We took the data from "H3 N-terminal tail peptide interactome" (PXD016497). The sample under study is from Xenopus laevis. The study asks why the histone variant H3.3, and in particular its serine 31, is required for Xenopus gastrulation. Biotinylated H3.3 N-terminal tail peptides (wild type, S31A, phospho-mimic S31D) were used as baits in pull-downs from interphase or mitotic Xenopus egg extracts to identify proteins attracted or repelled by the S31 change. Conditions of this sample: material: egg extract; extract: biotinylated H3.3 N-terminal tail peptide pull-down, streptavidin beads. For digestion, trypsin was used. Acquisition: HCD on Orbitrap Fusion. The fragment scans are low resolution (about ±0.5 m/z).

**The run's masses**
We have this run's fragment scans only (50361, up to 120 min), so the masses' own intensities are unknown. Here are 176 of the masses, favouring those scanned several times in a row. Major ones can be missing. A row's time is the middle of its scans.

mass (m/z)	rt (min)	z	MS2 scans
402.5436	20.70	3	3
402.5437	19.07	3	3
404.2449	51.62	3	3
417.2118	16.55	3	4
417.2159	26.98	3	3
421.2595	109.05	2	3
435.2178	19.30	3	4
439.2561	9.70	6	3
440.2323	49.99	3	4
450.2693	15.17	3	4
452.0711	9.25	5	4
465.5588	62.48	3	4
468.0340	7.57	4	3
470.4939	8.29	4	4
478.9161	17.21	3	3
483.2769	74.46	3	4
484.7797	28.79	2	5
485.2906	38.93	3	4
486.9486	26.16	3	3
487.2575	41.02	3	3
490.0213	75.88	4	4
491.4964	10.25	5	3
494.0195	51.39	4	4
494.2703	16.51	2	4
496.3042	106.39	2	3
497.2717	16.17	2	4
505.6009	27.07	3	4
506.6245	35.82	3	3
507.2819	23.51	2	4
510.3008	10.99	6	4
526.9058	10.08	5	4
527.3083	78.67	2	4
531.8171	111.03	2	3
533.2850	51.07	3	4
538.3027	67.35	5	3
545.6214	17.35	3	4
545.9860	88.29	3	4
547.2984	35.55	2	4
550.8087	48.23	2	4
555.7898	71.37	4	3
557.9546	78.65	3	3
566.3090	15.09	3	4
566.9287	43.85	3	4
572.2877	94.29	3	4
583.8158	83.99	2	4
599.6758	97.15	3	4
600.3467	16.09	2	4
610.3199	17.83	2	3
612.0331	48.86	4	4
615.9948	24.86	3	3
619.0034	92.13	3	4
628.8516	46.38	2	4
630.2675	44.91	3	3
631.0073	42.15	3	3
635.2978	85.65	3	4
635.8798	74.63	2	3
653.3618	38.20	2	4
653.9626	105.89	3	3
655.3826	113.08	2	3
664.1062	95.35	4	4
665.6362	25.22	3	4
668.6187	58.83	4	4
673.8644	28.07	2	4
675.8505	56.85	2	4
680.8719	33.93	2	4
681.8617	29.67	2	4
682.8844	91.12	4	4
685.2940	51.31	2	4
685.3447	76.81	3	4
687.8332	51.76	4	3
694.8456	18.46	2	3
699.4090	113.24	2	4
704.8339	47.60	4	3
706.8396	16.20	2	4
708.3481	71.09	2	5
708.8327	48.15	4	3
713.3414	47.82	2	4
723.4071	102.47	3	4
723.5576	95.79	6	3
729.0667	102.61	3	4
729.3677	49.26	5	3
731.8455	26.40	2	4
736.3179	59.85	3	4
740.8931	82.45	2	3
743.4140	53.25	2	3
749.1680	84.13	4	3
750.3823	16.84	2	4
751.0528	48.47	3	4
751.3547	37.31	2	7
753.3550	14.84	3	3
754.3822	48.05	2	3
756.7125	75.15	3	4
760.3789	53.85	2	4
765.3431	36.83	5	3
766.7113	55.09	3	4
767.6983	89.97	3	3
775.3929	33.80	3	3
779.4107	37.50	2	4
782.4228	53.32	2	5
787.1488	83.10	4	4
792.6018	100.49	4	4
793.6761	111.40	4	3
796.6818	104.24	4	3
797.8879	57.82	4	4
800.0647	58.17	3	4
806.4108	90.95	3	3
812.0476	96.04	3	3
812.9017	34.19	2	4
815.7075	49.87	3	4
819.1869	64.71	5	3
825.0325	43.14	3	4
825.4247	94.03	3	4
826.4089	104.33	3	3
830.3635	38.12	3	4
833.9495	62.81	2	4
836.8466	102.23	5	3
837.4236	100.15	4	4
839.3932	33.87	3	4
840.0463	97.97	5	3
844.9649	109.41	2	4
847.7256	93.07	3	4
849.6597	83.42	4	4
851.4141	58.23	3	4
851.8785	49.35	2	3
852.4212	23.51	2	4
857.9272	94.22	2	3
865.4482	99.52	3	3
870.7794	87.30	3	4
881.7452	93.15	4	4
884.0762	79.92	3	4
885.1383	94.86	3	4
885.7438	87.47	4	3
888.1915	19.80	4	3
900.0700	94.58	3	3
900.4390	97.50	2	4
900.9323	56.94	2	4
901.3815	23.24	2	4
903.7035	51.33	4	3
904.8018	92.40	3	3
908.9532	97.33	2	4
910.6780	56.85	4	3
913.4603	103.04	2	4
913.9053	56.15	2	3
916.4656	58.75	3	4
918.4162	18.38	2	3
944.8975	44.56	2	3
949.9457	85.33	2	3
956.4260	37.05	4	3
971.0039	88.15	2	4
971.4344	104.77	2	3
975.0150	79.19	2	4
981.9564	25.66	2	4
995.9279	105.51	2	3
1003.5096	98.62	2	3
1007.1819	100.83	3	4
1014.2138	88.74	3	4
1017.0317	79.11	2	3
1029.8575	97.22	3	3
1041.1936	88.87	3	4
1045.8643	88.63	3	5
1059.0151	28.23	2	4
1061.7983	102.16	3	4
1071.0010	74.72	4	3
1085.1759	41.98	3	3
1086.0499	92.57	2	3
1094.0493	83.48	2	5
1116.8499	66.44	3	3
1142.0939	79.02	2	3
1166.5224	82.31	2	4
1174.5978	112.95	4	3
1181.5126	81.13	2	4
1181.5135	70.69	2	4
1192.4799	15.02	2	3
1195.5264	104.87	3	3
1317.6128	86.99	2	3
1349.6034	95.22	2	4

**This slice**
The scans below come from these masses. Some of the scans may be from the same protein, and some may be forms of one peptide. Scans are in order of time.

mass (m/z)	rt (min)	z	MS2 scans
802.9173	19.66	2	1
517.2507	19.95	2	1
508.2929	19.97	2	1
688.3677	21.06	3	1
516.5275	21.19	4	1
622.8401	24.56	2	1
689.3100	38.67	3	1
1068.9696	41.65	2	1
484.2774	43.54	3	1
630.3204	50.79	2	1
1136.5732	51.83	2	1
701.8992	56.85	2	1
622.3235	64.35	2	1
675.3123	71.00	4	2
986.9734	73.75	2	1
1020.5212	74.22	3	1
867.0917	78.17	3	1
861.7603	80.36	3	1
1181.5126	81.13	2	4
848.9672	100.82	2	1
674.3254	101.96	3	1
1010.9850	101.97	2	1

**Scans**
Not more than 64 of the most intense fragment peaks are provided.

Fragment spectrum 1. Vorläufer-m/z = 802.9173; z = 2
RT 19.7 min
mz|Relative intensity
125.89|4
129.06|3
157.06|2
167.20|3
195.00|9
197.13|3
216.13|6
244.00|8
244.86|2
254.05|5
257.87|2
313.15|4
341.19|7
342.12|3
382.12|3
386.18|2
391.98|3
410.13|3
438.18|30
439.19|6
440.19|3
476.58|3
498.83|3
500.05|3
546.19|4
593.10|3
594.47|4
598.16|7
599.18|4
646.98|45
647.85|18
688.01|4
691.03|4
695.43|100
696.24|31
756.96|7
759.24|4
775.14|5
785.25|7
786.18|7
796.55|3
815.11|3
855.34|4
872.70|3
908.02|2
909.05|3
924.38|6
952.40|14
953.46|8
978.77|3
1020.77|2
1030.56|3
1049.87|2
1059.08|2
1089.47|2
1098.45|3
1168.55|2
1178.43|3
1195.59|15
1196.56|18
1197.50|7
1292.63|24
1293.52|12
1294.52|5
Rank 1: SGAPPPSGSAVSTAPPPK, probability 99%
Ions assigned:
- 129.06: y1-H2O
- 216.13: b3
- 244.00: y2
- 313.15: b4
- 341.19: y3
- 382.12: a5
- 410.13: b5
- 438.18: y4
- 439.19: y4 13C
- 646.98: y14++
- 695.43: y15++
- 796.55: y8
- 1098.45: y12
- 1195.59: y13
- 1292.63: y14
- 1293.52: y14 13C

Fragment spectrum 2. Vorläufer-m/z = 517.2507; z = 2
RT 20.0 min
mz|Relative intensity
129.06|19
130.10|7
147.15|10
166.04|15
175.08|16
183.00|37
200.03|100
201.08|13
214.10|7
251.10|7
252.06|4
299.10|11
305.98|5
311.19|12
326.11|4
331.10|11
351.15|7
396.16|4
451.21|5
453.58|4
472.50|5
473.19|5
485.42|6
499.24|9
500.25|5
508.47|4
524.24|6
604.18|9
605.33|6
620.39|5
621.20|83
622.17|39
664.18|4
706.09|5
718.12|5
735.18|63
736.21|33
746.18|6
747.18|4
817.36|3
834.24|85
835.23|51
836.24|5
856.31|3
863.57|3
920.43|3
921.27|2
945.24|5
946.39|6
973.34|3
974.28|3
Rank 1: AQVNPSMMR, probability 99%
Ions assigned:
- 175.08: y1
- 183.00: b2-NH3
- 200.03: b2
- 299.10: b3
- 305.98: y2
- 311.19: y5++
- 396.16: b4-NH3
- 524.24: y4
- 604.18: y5-NH3
- 621.20: y5
- 622.17: y5 13C
- 735.18: y6
- 736.21: y6 13C
- 817.36: y7-NH3
- 834.24: y7
- 835.23: y7 13C

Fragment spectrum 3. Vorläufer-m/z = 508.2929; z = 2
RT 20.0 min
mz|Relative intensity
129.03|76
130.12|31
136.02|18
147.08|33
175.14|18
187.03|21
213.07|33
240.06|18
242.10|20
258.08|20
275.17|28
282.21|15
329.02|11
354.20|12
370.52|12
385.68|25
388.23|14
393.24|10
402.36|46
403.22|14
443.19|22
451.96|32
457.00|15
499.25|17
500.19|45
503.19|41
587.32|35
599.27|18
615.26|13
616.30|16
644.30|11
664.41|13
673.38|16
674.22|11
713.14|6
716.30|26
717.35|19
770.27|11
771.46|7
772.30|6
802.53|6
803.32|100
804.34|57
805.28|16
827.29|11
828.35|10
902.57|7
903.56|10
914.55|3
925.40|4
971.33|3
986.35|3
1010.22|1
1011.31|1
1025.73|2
Rank 1: (ac)-AVSEAQLKK, probability 99%
Ions assigned:
- 129.03: y1-H2O
- 147.08: y1
- 213.07: b2
- 258.08: y2-NH3
- 275.17: y2
- 282.21: b3-H2O
- 388.23: y3
- 402.36: y7++
- 451.96: y8++
- 500.19: b5
- 587.32: y5
- 716.30: y6
- 803.32: y7
- 804.34: y7 13C
- 902.57: y8

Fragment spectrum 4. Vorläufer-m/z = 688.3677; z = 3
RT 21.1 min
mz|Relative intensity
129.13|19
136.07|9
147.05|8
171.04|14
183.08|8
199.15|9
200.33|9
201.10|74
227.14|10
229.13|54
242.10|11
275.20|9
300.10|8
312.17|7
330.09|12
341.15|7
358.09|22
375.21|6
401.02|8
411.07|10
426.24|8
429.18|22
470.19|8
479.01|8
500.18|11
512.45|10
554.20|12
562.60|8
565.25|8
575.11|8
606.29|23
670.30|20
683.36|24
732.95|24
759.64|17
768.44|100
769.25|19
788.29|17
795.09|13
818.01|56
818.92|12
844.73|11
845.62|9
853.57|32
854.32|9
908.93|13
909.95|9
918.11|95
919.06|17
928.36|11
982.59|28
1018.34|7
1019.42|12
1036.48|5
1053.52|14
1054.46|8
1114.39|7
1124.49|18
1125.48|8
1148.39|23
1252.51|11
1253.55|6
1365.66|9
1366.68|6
Rank 1: VEEAVAVLQAHQAKENAQK, probability 99%
Ions assigned:
- 147.05: y1
- 201.10: a2
- 229.13: b2
- 275.20: y2
- 330.09: a3
- 358.09: b3
- 411.07: b4-H2O
- 429.18: b4
- 470.19: b9++
- 500.18: a5
- 565.25: b11-H2O++
- 670.30: a7
- 683.36: y12++
- 732.95: y13++
- 768.44: y14++
- 788.29: y7
- 818.01: y15++
- 853.57: y16++
- 908.93: y17-H2O++
- 918.11: y17++
- 982.59: y18++
- 1036.48: y9-NH3
- 1053.52: y9
- 1054.46: y9 13C
- 1124.49: y10
- 1125.48: y10 13C
- 1252.51: y11
- 1253.55: y11 13C
- 1365.66: y12
- 1366.68: y12 13C

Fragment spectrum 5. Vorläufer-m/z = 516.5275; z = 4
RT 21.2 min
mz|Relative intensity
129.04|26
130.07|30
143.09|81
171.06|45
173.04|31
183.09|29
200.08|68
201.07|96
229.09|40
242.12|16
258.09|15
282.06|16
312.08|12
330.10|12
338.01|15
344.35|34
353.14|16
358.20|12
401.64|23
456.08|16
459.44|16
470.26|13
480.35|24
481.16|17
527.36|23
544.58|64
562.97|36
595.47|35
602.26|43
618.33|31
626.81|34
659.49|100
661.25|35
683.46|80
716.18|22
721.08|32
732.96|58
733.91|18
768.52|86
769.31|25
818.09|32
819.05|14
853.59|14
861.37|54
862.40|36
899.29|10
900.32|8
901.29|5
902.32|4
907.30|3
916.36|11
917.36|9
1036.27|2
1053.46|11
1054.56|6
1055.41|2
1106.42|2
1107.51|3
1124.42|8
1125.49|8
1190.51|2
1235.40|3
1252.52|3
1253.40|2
The same neutral mass as scan 4, in a different charge state and at about the same time. Shared peaks include that scan's y9, y10, y11, y12++, y13++, y14++, y15++ and y16++.
Rank 1: VEEAVAVLQAHQAKENAQK, probability 99%
Ions assigned:
- 129.04: y1-H2O
- 201.07: a2
- 229.09: b2
- 258.09: y2-NH3
- 330.10: a3
- 358.20: b3
- 456.08: y12+++
- 470.26: b9++
- 527.36: y9++
- 562.97: y10++
- 626.81: y11++
- 683.46: y12++
- 732.96: y13++
- 768.52: y14++
- 818.09: y15++
- 853.59: y16++
- 916.36: y8
- 1053.46: y9
- 1054.56: y9 13C
- 1106.42: y10-H2O
- 1107.51: y10-NH3
- 1124.42: y10
- 1252.52: y11
- 1253.40: y11 13C

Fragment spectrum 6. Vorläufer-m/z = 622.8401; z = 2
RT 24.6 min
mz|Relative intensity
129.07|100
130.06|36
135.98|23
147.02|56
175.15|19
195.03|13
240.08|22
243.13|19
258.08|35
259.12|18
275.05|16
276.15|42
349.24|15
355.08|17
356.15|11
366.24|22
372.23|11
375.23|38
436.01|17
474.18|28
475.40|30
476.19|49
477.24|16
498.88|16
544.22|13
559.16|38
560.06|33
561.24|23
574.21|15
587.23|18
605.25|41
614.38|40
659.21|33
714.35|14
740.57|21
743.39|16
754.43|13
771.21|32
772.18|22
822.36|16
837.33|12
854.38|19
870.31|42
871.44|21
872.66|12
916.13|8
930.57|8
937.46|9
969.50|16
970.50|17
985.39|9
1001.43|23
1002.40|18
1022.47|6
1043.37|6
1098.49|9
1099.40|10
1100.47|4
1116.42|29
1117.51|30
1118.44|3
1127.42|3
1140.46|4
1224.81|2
Rank 1: KDEELGVVVEK, probability 99%
Ions assigned:
- 129.07: y1-H2O
- 147.02: y1
- 258.08: y2-H2O
- 276.15: y2
- 355.08: b3-H2O
- 372.23: y7++
- 375.23: y3
- 474.18: y4
- 559.16: y10++
- 587.23: a5
- 743.39: y7
- 771.21: b7
- 854.38: y8-H2O
- 870.31: b8
- 871.44: b8 13C
- 969.50: b9
- 1001.43: y9
- 1002.40: y9 13C
- 1098.49: b10
- 1116.42: y10

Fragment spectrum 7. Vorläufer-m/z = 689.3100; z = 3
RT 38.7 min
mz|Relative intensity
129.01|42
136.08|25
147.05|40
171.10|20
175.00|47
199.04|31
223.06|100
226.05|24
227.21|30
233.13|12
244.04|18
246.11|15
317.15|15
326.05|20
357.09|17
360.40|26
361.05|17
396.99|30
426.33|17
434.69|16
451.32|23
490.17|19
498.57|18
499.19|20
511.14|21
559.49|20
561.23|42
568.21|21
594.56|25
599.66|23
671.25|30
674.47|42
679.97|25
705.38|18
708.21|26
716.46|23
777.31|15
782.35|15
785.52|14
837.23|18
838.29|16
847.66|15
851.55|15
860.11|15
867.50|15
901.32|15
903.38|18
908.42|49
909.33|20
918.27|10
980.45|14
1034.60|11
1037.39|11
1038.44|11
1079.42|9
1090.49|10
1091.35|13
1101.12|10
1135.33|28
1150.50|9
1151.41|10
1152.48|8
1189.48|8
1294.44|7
Rank 1: SYPGVMHNTNQEEMMAVK, probability 99%
Ions assigned:
- 129.01: y1-H2O
- 136.08: imm Y
- 147.05: y1
- 223.06: a2
- 233.13: b2-H2O
- 246.11: y2
- 317.15: y3
- 561.23: y5-H2O
- 679.97: b12++
- 708.21: y6
- 716.46: y12++
- 837.23: y7
- 860.11: y15++
- 908.42: y16++
- 1079.42: y9
- 1294.44: y11

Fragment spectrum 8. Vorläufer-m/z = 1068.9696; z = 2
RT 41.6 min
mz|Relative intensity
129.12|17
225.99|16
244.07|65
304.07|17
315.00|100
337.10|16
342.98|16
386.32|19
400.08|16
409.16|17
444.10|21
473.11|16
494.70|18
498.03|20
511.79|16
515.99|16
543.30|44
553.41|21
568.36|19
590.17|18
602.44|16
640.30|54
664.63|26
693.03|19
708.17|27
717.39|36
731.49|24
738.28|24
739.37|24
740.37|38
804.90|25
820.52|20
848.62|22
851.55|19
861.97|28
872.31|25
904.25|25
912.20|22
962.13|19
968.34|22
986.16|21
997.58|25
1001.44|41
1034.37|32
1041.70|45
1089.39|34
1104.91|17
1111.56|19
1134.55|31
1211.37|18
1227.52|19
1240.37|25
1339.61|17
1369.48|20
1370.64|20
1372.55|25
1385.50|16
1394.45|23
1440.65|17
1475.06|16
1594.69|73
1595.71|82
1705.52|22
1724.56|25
Rank 1: NEAVEPQEEDEQVSSGFSR, probability 99%
Ions assigned:
- 225.99: b2-H2O
- 244.07: b2
- 315.00: b3
- 409.16: y3
- 543.30: b5
- 553.41: y5
- 640.30: y6 or b6
- 739.37: y7
- 740.37: a7 or y13-H2O++
- 912.20: y16++
- 1111.56: y10
- 1369.48: y12
- 1370.64: y12 13C
- 1594.69: y14
- 1595.71: y14 13C

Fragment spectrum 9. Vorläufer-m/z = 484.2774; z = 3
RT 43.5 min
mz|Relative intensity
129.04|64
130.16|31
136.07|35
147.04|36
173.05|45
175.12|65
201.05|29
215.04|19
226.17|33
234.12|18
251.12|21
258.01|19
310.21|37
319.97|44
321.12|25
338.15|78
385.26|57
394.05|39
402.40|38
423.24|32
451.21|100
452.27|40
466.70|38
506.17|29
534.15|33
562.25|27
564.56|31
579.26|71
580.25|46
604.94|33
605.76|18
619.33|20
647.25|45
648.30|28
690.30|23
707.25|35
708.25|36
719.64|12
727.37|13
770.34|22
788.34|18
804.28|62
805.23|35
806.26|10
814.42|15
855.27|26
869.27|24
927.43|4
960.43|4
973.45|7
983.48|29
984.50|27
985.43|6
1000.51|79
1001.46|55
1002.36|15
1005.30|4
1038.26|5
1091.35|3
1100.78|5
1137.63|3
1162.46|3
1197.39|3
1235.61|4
Rank 1: ISLHPVPQQLYR, probability 99%
Ions assigned:
- 136.07: imm Y
- 173.05: a2
- 175.12: y1
- 201.05: b2
- 226.17: b4++ or y3++
- 338.15: y2
- 451.21: y3 or b4
- 562.25: y4-NH3
- 579.26: y4
- 619.33: a6
- 647.25: b6
- 690.30: y5-NH3
- 707.25: y5
- 804.28: y6
- 805.23: y6 13C
- 983.48: y8-NH3 or b9-NH3
- 1000.51: y8 or b9
- 1137.63: y9

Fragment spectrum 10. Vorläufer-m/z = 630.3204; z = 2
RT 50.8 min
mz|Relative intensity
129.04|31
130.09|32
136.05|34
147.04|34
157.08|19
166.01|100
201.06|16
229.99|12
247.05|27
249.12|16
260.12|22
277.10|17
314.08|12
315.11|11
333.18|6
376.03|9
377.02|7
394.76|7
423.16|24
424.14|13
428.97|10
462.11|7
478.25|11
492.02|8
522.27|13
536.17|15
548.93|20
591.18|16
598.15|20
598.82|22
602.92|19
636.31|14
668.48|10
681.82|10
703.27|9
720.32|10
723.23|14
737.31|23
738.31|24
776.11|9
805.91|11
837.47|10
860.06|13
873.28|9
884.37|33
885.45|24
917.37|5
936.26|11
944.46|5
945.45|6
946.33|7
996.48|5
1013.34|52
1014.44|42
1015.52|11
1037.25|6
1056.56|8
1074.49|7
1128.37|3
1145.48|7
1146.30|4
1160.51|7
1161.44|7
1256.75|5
Rank 1: VM(ox)EFTNVYIK, probability 99%
Ions assigned:
- 129.04: y1-H2O
- 136.05: imm Y
- 147.04: y1
- 229.99: b2-NH3
- 247.05: b2
- 260.12: y2
- 376.03: b3
- 423.16: y3
- 522.27: y4
- 636.31: y5
- 737.31: y6
- 738.31: b6
- 884.37: y7
- 885.45: y7 13C
- 996.48: y8-NH3
- 1013.34: y8
- 1014.44: y8 13C
- 1160.51: y9
- 1161.44: y9 13C

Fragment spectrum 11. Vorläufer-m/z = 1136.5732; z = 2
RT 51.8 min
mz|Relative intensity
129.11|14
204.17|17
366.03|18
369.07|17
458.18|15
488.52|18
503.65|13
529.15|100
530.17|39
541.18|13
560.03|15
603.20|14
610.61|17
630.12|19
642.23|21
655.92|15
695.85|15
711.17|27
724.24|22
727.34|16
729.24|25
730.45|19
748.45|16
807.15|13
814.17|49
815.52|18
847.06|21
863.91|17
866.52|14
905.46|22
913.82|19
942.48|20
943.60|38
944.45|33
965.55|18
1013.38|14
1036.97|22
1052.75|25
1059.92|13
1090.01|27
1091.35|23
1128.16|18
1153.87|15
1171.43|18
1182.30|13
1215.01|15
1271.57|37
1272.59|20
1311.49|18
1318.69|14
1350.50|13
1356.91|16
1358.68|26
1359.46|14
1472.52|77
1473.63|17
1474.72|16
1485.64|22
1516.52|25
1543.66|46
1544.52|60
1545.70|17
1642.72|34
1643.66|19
Rank 1: TPTSTAAVANSTQVETALPQER, probability 90%
Ions assigned:
- 369.07: b4-H2O
- 529.15: y4
- 530.17: y4 13C
- 541.18: b6-H2O
- 630.12: b7
- 642.23: y5
- 711.17: b8-H2O
- 729.24: b8
- 814.17: y7
- 943.60: y18++
- 1271.57: y11
- 1272.59: y11 13C
- 1311.49: b14-H2O
- 1358.68: y12
- 1472.52: y13
- 1473.63: y13 13C
- 1543.66: y14
- 1642.72: y15
- 1643.66: y15 13C

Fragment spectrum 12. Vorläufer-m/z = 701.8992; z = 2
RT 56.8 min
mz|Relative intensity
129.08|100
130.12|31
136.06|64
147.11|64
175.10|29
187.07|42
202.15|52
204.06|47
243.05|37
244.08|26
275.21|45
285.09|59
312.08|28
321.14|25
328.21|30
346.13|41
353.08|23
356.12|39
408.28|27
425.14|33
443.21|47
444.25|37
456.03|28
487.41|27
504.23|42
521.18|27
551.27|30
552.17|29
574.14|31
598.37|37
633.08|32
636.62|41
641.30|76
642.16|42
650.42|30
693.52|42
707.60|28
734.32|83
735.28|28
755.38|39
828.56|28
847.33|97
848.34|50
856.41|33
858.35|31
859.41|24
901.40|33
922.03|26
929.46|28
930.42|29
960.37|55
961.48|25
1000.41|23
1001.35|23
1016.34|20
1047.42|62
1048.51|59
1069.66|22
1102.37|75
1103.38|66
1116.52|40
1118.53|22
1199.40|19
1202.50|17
Rank 1: LGNASILTSSIAAGK, probability 99%
Ions assigned:
- 129.08: y1-H2O
- 147.11: y1
- 204.06: y2
- 275.21: y3
- 285.09: b3
- 328.21: y4-H2O or a4
- 346.13: y4
- 356.12: b4
- 425.14: b5-H2O
- 443.21: b5
- 734.32: y8
- 735.28: y8 13C
- 847.33: y9
- 848.34: y9 13C
- 960.37: y10
- 961.48: y10 13C
- 1047.42: y11
- 1118.53: y12

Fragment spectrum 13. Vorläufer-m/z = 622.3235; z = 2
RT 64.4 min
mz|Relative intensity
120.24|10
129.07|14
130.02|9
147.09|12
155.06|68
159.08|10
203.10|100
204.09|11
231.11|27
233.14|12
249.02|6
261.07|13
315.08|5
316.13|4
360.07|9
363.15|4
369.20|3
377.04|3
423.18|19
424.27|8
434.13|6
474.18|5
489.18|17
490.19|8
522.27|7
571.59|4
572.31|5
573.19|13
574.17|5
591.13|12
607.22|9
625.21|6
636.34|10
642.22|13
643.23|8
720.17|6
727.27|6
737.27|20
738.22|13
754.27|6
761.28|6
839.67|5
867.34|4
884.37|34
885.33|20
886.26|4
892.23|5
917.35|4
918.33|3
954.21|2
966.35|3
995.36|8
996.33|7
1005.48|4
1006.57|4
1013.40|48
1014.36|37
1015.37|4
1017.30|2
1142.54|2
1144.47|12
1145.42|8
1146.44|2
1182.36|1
Relative to scan 10, this peptide measures about 15.99 Da lighter. Shared peaks include scan 10's y1, y3, y4, y5, y6, y7 and y8. Moved by the same mass: that scan's b2 to 231.11, b3 to 360.07, y9 to 1144.47.
Rank 1: VMEFTNVYIK, probability 99%
Ions assigned:
- 120.24: imm F
- 129.07: y1-H2O
- 147.09: y1
- 203.10: a2
- 231.11: b2
- 360.07: b3
- 369.20: y6++
- 423.18: y3
- 489.18: b4-H2O
- 522.27: y4
- 573.19: y9++
- 636.34: y5
- 720.17: y6-NH3
- 737.27: y6
- 867.34: y7-NH3
- 884.37: y7
- 885.33: y7 13C
- 966.35: b8-H2O
- 995.36: y8-H2O
- 1013.40: y8
- 1014.36: y8 13C
- 1144.47: y9
- 1145.42: y9 13C

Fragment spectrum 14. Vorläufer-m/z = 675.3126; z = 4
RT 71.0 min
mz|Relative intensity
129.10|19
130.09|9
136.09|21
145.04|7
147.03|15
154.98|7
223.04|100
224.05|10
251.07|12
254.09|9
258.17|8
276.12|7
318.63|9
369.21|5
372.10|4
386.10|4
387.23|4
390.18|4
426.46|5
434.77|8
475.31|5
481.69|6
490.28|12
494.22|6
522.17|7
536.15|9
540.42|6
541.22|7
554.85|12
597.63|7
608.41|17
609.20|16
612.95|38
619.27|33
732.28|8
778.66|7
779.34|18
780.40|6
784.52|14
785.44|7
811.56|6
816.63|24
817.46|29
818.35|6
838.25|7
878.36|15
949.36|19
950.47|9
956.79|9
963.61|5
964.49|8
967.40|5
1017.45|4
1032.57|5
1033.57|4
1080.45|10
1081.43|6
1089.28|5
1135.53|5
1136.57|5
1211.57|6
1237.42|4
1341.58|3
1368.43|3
Compared with scan 7, the neutral mass is about 632.31 Da heavier. The peaks in common include that scan's y1. Shifted by that mass, divided by the ion's charge: scan 7's y2 to 878.36 (y7 here), y3 to 949.36 (y8 here), y12++ to 1032.57 (y17++ here).
Rank 1: SYPGVMHNTNQEEMMAVKDFLEK, probability 99%
Ions assigned:
- 136.09: imm Y
- 147.03: y1
- 223.04: a2
- 251.07: b2
- 276.12: y2
- 372.10: y3-NH3
- 390.18: y6++
- 475.31: y8++
- 494.22: b9++
- 536.15: y4
- 732.28: y18+++
- 779.34: y6
- 780.40: y6 13C
- 784.52: y20+++
- 816.63: y21+++
- 878.36: y7
- 949.36: y8
- 950.47: y8 13C
- 1032.57: y17++
- 1080.45: y9
- 1081.43: y9 13C
- 1211.57: y10

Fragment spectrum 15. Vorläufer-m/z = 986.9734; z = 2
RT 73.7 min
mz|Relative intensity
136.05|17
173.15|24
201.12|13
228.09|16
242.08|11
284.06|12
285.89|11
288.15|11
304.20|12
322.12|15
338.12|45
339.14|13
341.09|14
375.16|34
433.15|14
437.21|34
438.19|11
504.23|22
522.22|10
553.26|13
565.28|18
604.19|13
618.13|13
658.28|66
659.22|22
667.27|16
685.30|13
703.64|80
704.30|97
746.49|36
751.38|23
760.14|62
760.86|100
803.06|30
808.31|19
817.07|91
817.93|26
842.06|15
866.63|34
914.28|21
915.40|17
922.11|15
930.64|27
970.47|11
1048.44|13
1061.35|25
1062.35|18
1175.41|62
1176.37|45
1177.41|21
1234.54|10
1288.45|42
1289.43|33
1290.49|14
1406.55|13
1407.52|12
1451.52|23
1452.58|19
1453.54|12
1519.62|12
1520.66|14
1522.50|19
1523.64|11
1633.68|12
Rank 1: SLSYAYINFQQPADAER, probability 99%
Ions assigned:
- 136.05: imm Y
- 173.15: a2
- 201.12: b2
- 288.15: b3
- 304.20: y2
- 375.16: y3
- 433.15: b4-H2O
- 504.23: b5-H2O
- 522.22: b5
- 658.28: y6
- 659.22: y6 13C
- 667.27: b6-H2O
- 685.30: b6
- 914.28: y8
- 1061.35: y9
- 1062.35: y9 13C
- 1175.41: y10
- 1176.37: y10 13C
- 1288.45: y11
- 1289.43: y11 13C
- 1451.52: y12
- 1452.58: y12 13C
- 1522.50: y13
- 1523.64: y13 13C

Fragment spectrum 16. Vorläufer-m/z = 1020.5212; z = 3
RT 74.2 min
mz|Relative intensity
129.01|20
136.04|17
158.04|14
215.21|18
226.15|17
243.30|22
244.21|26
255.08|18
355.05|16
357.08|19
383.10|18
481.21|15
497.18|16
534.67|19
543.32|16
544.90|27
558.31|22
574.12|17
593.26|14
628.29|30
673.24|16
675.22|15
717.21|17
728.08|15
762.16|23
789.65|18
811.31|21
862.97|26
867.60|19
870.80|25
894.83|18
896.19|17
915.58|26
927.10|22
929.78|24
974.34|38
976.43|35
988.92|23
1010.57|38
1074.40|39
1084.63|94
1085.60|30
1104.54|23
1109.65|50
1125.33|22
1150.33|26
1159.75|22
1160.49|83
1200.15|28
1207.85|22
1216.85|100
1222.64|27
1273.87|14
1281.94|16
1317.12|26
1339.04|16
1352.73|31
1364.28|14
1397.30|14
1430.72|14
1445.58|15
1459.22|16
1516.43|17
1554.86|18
Rank 1: LENASILTASITAGNSSETDPNSLELQRK, probability 90%
Ions assigned:
- 129.01: y1-H2O
- 215.21: a2
- 243.30: b2
- 357.08: b3
- 497.18: b5-H2O
- 628.29: b6
- 673.24: y5
- 974.34: y18++
- 988.92: b20++
- 1074.40: y20++
- 1084.63: y9
- 1085.60: y9 13C
- 1109.65: y21++
- 1160.49: y22++
- 1207.85: y23-H2O++
- 1216.85: y23++
- 1317.12: y25++

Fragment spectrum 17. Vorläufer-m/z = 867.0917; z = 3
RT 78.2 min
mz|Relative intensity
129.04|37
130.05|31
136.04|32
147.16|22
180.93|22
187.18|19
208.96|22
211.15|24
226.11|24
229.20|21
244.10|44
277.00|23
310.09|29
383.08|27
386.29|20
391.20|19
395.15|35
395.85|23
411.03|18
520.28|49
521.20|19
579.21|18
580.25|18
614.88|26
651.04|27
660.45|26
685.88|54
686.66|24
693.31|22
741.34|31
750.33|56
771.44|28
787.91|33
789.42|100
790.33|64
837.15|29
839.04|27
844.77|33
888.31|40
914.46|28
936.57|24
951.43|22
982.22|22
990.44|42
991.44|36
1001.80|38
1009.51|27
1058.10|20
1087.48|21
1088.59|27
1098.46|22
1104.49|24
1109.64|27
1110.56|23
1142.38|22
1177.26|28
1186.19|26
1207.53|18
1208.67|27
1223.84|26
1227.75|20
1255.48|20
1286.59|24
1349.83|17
Rank 1: M(ox)ESQSEYRDIDEVIVPTAPLYK, probability 99%
Ions assigned:
- 129.04: y1-H2O
- 136.04: imm Y
- 147.16: y1
- 277.00: b2
- 310.09: y2
- 395.15: y7++
- 520.28: y4
- 521.20: y4 13C
- 579.21: b5
- 685.88: b11++
- 741.34: b12-H2O++
- 750.33: b12++
- 771.44: y7-H2O
- 789.42: y7
- 790.33: y7 13C
- 888.31: y8
- 1001.80: y9
- 1009.51: b8-H2O
- 1109.64: y19-H2O++
- 1142.38: b9
- 1255.48: b10

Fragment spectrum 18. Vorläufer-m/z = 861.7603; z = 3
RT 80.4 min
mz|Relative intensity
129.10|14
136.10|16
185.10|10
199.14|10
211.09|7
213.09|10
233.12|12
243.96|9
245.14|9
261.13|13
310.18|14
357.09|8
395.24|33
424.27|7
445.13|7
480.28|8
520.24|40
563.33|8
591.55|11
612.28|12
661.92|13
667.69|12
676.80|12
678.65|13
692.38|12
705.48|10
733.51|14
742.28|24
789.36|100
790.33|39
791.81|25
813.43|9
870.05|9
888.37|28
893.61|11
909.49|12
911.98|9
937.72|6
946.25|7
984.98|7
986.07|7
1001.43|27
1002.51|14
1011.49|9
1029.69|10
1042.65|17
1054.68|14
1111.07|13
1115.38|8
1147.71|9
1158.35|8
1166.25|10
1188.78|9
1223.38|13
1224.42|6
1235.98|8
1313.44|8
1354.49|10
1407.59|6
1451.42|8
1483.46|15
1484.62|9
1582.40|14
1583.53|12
Relative to scan 17, the neutral mass is about 15.99 Da lighter. Shared peaks include scan 17's y2, y4, y7, y7++, y8 and y9. Moved by the same mass, divided by the ion's charge: that scan's b2 to 261.13, b5 to 563.33, b12++ to 742.28.
Rank 1: MESQSEYRDIDEVIVPTAPLYK, probability 99%
Ions assigned:
- 129.10: y1-H2O
- 136.10: imm Y
- 233.12: a2
- 261.13: b2
- 310.18: y2
- 395.24: y7++
- 445.13: y8++
- 520.24: y4
- 563.33: b5
- 692.38: y6
- 733.51: b12-H2O++
- 742.28: b12++
- 789.36: y7
- 790.33: y7 13C
- 791.81: b13++
- 888.37: y8
- 1001.43: y9
- 1002.51: y9 13C
- 1011.49: b8 or y17++
- 1054.68: y18++
- 1354.49: b11
- 1483.46: b12
- 1484.62: b12 13C
- 1582.40: b13
- 1583.53: b13 13C

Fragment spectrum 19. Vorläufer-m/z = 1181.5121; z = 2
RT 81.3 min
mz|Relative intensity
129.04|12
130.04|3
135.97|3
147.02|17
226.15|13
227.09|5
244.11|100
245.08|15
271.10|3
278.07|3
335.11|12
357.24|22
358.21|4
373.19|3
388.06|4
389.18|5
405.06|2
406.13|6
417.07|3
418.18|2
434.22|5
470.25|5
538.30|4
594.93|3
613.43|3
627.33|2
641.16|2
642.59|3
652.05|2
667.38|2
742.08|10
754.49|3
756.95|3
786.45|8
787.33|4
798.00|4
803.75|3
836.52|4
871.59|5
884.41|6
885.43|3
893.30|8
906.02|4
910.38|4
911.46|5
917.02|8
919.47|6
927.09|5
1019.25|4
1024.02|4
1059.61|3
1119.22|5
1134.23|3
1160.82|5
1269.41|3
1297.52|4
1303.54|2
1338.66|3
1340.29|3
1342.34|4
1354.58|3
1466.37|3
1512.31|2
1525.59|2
Rank 1: no peptide assigned

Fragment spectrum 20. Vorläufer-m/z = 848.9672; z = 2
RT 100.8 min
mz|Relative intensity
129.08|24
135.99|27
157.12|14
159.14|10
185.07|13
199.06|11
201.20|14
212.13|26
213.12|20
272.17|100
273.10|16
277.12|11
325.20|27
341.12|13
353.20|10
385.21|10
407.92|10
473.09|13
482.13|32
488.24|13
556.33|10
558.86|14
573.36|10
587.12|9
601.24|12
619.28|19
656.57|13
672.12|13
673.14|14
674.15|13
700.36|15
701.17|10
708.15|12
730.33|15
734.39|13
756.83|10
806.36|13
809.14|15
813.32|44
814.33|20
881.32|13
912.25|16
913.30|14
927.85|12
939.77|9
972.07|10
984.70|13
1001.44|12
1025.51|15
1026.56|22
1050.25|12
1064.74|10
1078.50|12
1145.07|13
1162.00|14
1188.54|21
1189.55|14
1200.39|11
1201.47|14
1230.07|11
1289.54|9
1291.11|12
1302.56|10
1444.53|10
Rank 1: ALPNLYLVPSELDPR, probability 90%
Ions assigned:
- 135.99: imm Y
- 157.12: a2 or y1-H2O
- 185.07: b2
- 272.17: y2
- 482.13: y4-H2O
- 756.83: y13++
- 813.32: y7
- 814.33: y7 13C
- 1025.51: y9
- 1188.54: y10
- 1189.55: y10 13C

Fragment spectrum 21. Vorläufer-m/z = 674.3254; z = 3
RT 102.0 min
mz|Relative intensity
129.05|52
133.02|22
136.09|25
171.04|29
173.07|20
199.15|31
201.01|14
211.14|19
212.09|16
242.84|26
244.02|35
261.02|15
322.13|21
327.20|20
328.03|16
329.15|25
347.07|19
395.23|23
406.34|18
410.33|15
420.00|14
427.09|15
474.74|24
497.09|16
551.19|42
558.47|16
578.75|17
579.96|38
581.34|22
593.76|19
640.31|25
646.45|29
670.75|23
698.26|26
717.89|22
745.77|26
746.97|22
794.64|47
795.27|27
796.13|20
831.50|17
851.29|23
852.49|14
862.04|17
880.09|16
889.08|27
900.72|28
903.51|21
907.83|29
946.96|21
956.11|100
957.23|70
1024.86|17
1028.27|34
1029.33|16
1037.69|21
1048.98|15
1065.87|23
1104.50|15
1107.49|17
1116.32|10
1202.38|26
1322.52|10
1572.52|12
Rank 1: GADYSVLLSSAGDSFTQFR, probability 99%
Ions assigned:
- 129.05: b2
- 136.09: imm Y
- 244.02: b3
- 322.13: y2
- 497.09: b10++
- 551.19: y4
- 558.47: y10++
- 698.26: y5
- 946.96: y17++
- 1028.27: y9
- 1029.33: y9 13C
- 1202.38: y11

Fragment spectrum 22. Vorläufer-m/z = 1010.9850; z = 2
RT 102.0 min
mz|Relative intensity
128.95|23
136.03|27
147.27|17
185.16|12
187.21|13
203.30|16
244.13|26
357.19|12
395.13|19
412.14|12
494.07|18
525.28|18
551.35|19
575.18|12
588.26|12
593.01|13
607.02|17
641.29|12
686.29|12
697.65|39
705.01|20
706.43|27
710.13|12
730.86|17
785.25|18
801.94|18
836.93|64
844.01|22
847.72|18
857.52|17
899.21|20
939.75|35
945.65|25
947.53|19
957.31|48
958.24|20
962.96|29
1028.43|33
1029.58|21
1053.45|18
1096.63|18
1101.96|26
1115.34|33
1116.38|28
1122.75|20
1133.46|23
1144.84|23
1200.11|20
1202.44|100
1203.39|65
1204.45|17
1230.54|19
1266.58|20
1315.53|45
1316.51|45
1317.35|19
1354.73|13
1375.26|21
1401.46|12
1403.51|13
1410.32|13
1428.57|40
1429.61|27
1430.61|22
Same neutral mass as scan 21, at another charge and at about the same time. Recurring here: that scan's b2, b3, y4, y9 and y11.
Rank 1: GADYSVLLSSAGDSFTQFR, probability 99%
Ions assigned:
- 128.95: b2
- 136.03: imm Y
- 244.13: b3
- 494.07: b5
- 551.35: y4
- 575.18: b6-H2O
- 785.25: y6
- 957.31: y8
- 958.24: y8 13C
- 1028.43: y9
- 1029.58: y9 13C
- 1115.34: y10
- 1116.38: y10 13C
- 1202.44: y11
- 1203.39: y11 13C
- 1315.53: y12
- 1316.51: y12 13C
- 1428.57: y13
- 1429.61: y13 13C

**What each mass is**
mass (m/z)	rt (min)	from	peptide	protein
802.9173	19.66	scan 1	SGAPPPSGSAVSTAPPPK	srpk1.S
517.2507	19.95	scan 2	AQVNPSMMR	epabp-a
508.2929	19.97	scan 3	(ac)-AVSEAQLKK	a variant or close relative of MGC81040 protein (Q6NUD5)
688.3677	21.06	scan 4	VEEAVAVLQAHQAKENAQK	epabp-a
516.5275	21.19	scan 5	VEEAVAVLQAHQAKENAQK	epabp-a
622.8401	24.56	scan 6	KDEELGVVVEK	MGC81040 protein (Q6NUD5)
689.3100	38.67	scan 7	SYPGVMHNTNQEEMMAVK	lypla2.L
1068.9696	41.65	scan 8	NEAVEPQEEDEQVSSGFSR	aven.L
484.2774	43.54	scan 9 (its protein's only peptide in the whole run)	ISLHPVPQQLYR	arsh.L (rests on one peptide)
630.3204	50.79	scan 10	VM(ox)EFTNVYIK	epabp-a (or a close relative)
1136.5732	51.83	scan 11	TPTSTAAVANSTQVETALPQER	aven.L
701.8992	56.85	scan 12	LGNASILTSSIAAGK	non-specific serine/threonine protein kinase (A0A974HWV1)
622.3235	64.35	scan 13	VMEFTNVYIK	epabp-a (or a close relative)
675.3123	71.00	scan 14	SYPGVMHNTNQEEMMAVKDFLEK	lypla2.L
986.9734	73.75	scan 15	SLSYAYINFQQPADAER	epabp-a
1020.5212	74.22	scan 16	LENASILTASITAGNSSETDPNSLELQRK	non-specific serine/threonine protein kinase (A0A974HWV1)
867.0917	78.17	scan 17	M(ox)ESQSEYRDIDEVIVPTAPLYK	MGC81040 protein (Q6NUD5)
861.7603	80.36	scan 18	MESQSEYRDIDEVIVPTAPLYK	MGC81040 protein (Q6NUD5)
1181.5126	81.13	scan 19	unknown	-
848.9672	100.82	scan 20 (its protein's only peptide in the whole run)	ALPNLYLVPSELDPR	mettl26 (rests on one peptide)
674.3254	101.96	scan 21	GADYSVLLSSAGDSFTQFR	aven.L
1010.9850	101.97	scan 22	GADYSVLLSSAGDSFTQFR	aven.L

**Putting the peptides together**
- Scans 2, 4, 5, 10, 13 and 15: 4 peptides of Embryonic polyadenylate-binding protein A (epabp-a, Q98SP8). These scans cover residues 51-67, 187-196, 495-503 and 604-622 of its 629 residues. 1 of the peptides could also come from a close relative.
- Scans 3, 6, 17 and 18: 3 peptides of MGC81040 protein (MGC81040, Q6NUD5) or of its close relatives.
- Scans 7 and 14: 2 peptides of palmitoyl-protein hydrolase (lypla2.L, A0A1L8HFY0). These scans cover residues 204-226 of its 231 residues.
- Scans 8, 11, 21 and 22: 3 peptides of Apoptosis, caspase activation inhibitor L homeolog (aven.L, A1L2J7). These scans cover residues 60-78, 103-121 and 193-214 of its 299 residues.
- Scans 12 and 16: 2 peptides of non-specific serine/threonine protein kinase (XELAEV_18016132mg, A0A974HWV1). These scans cover residues 334-362 and 376-390 of its 502 residues.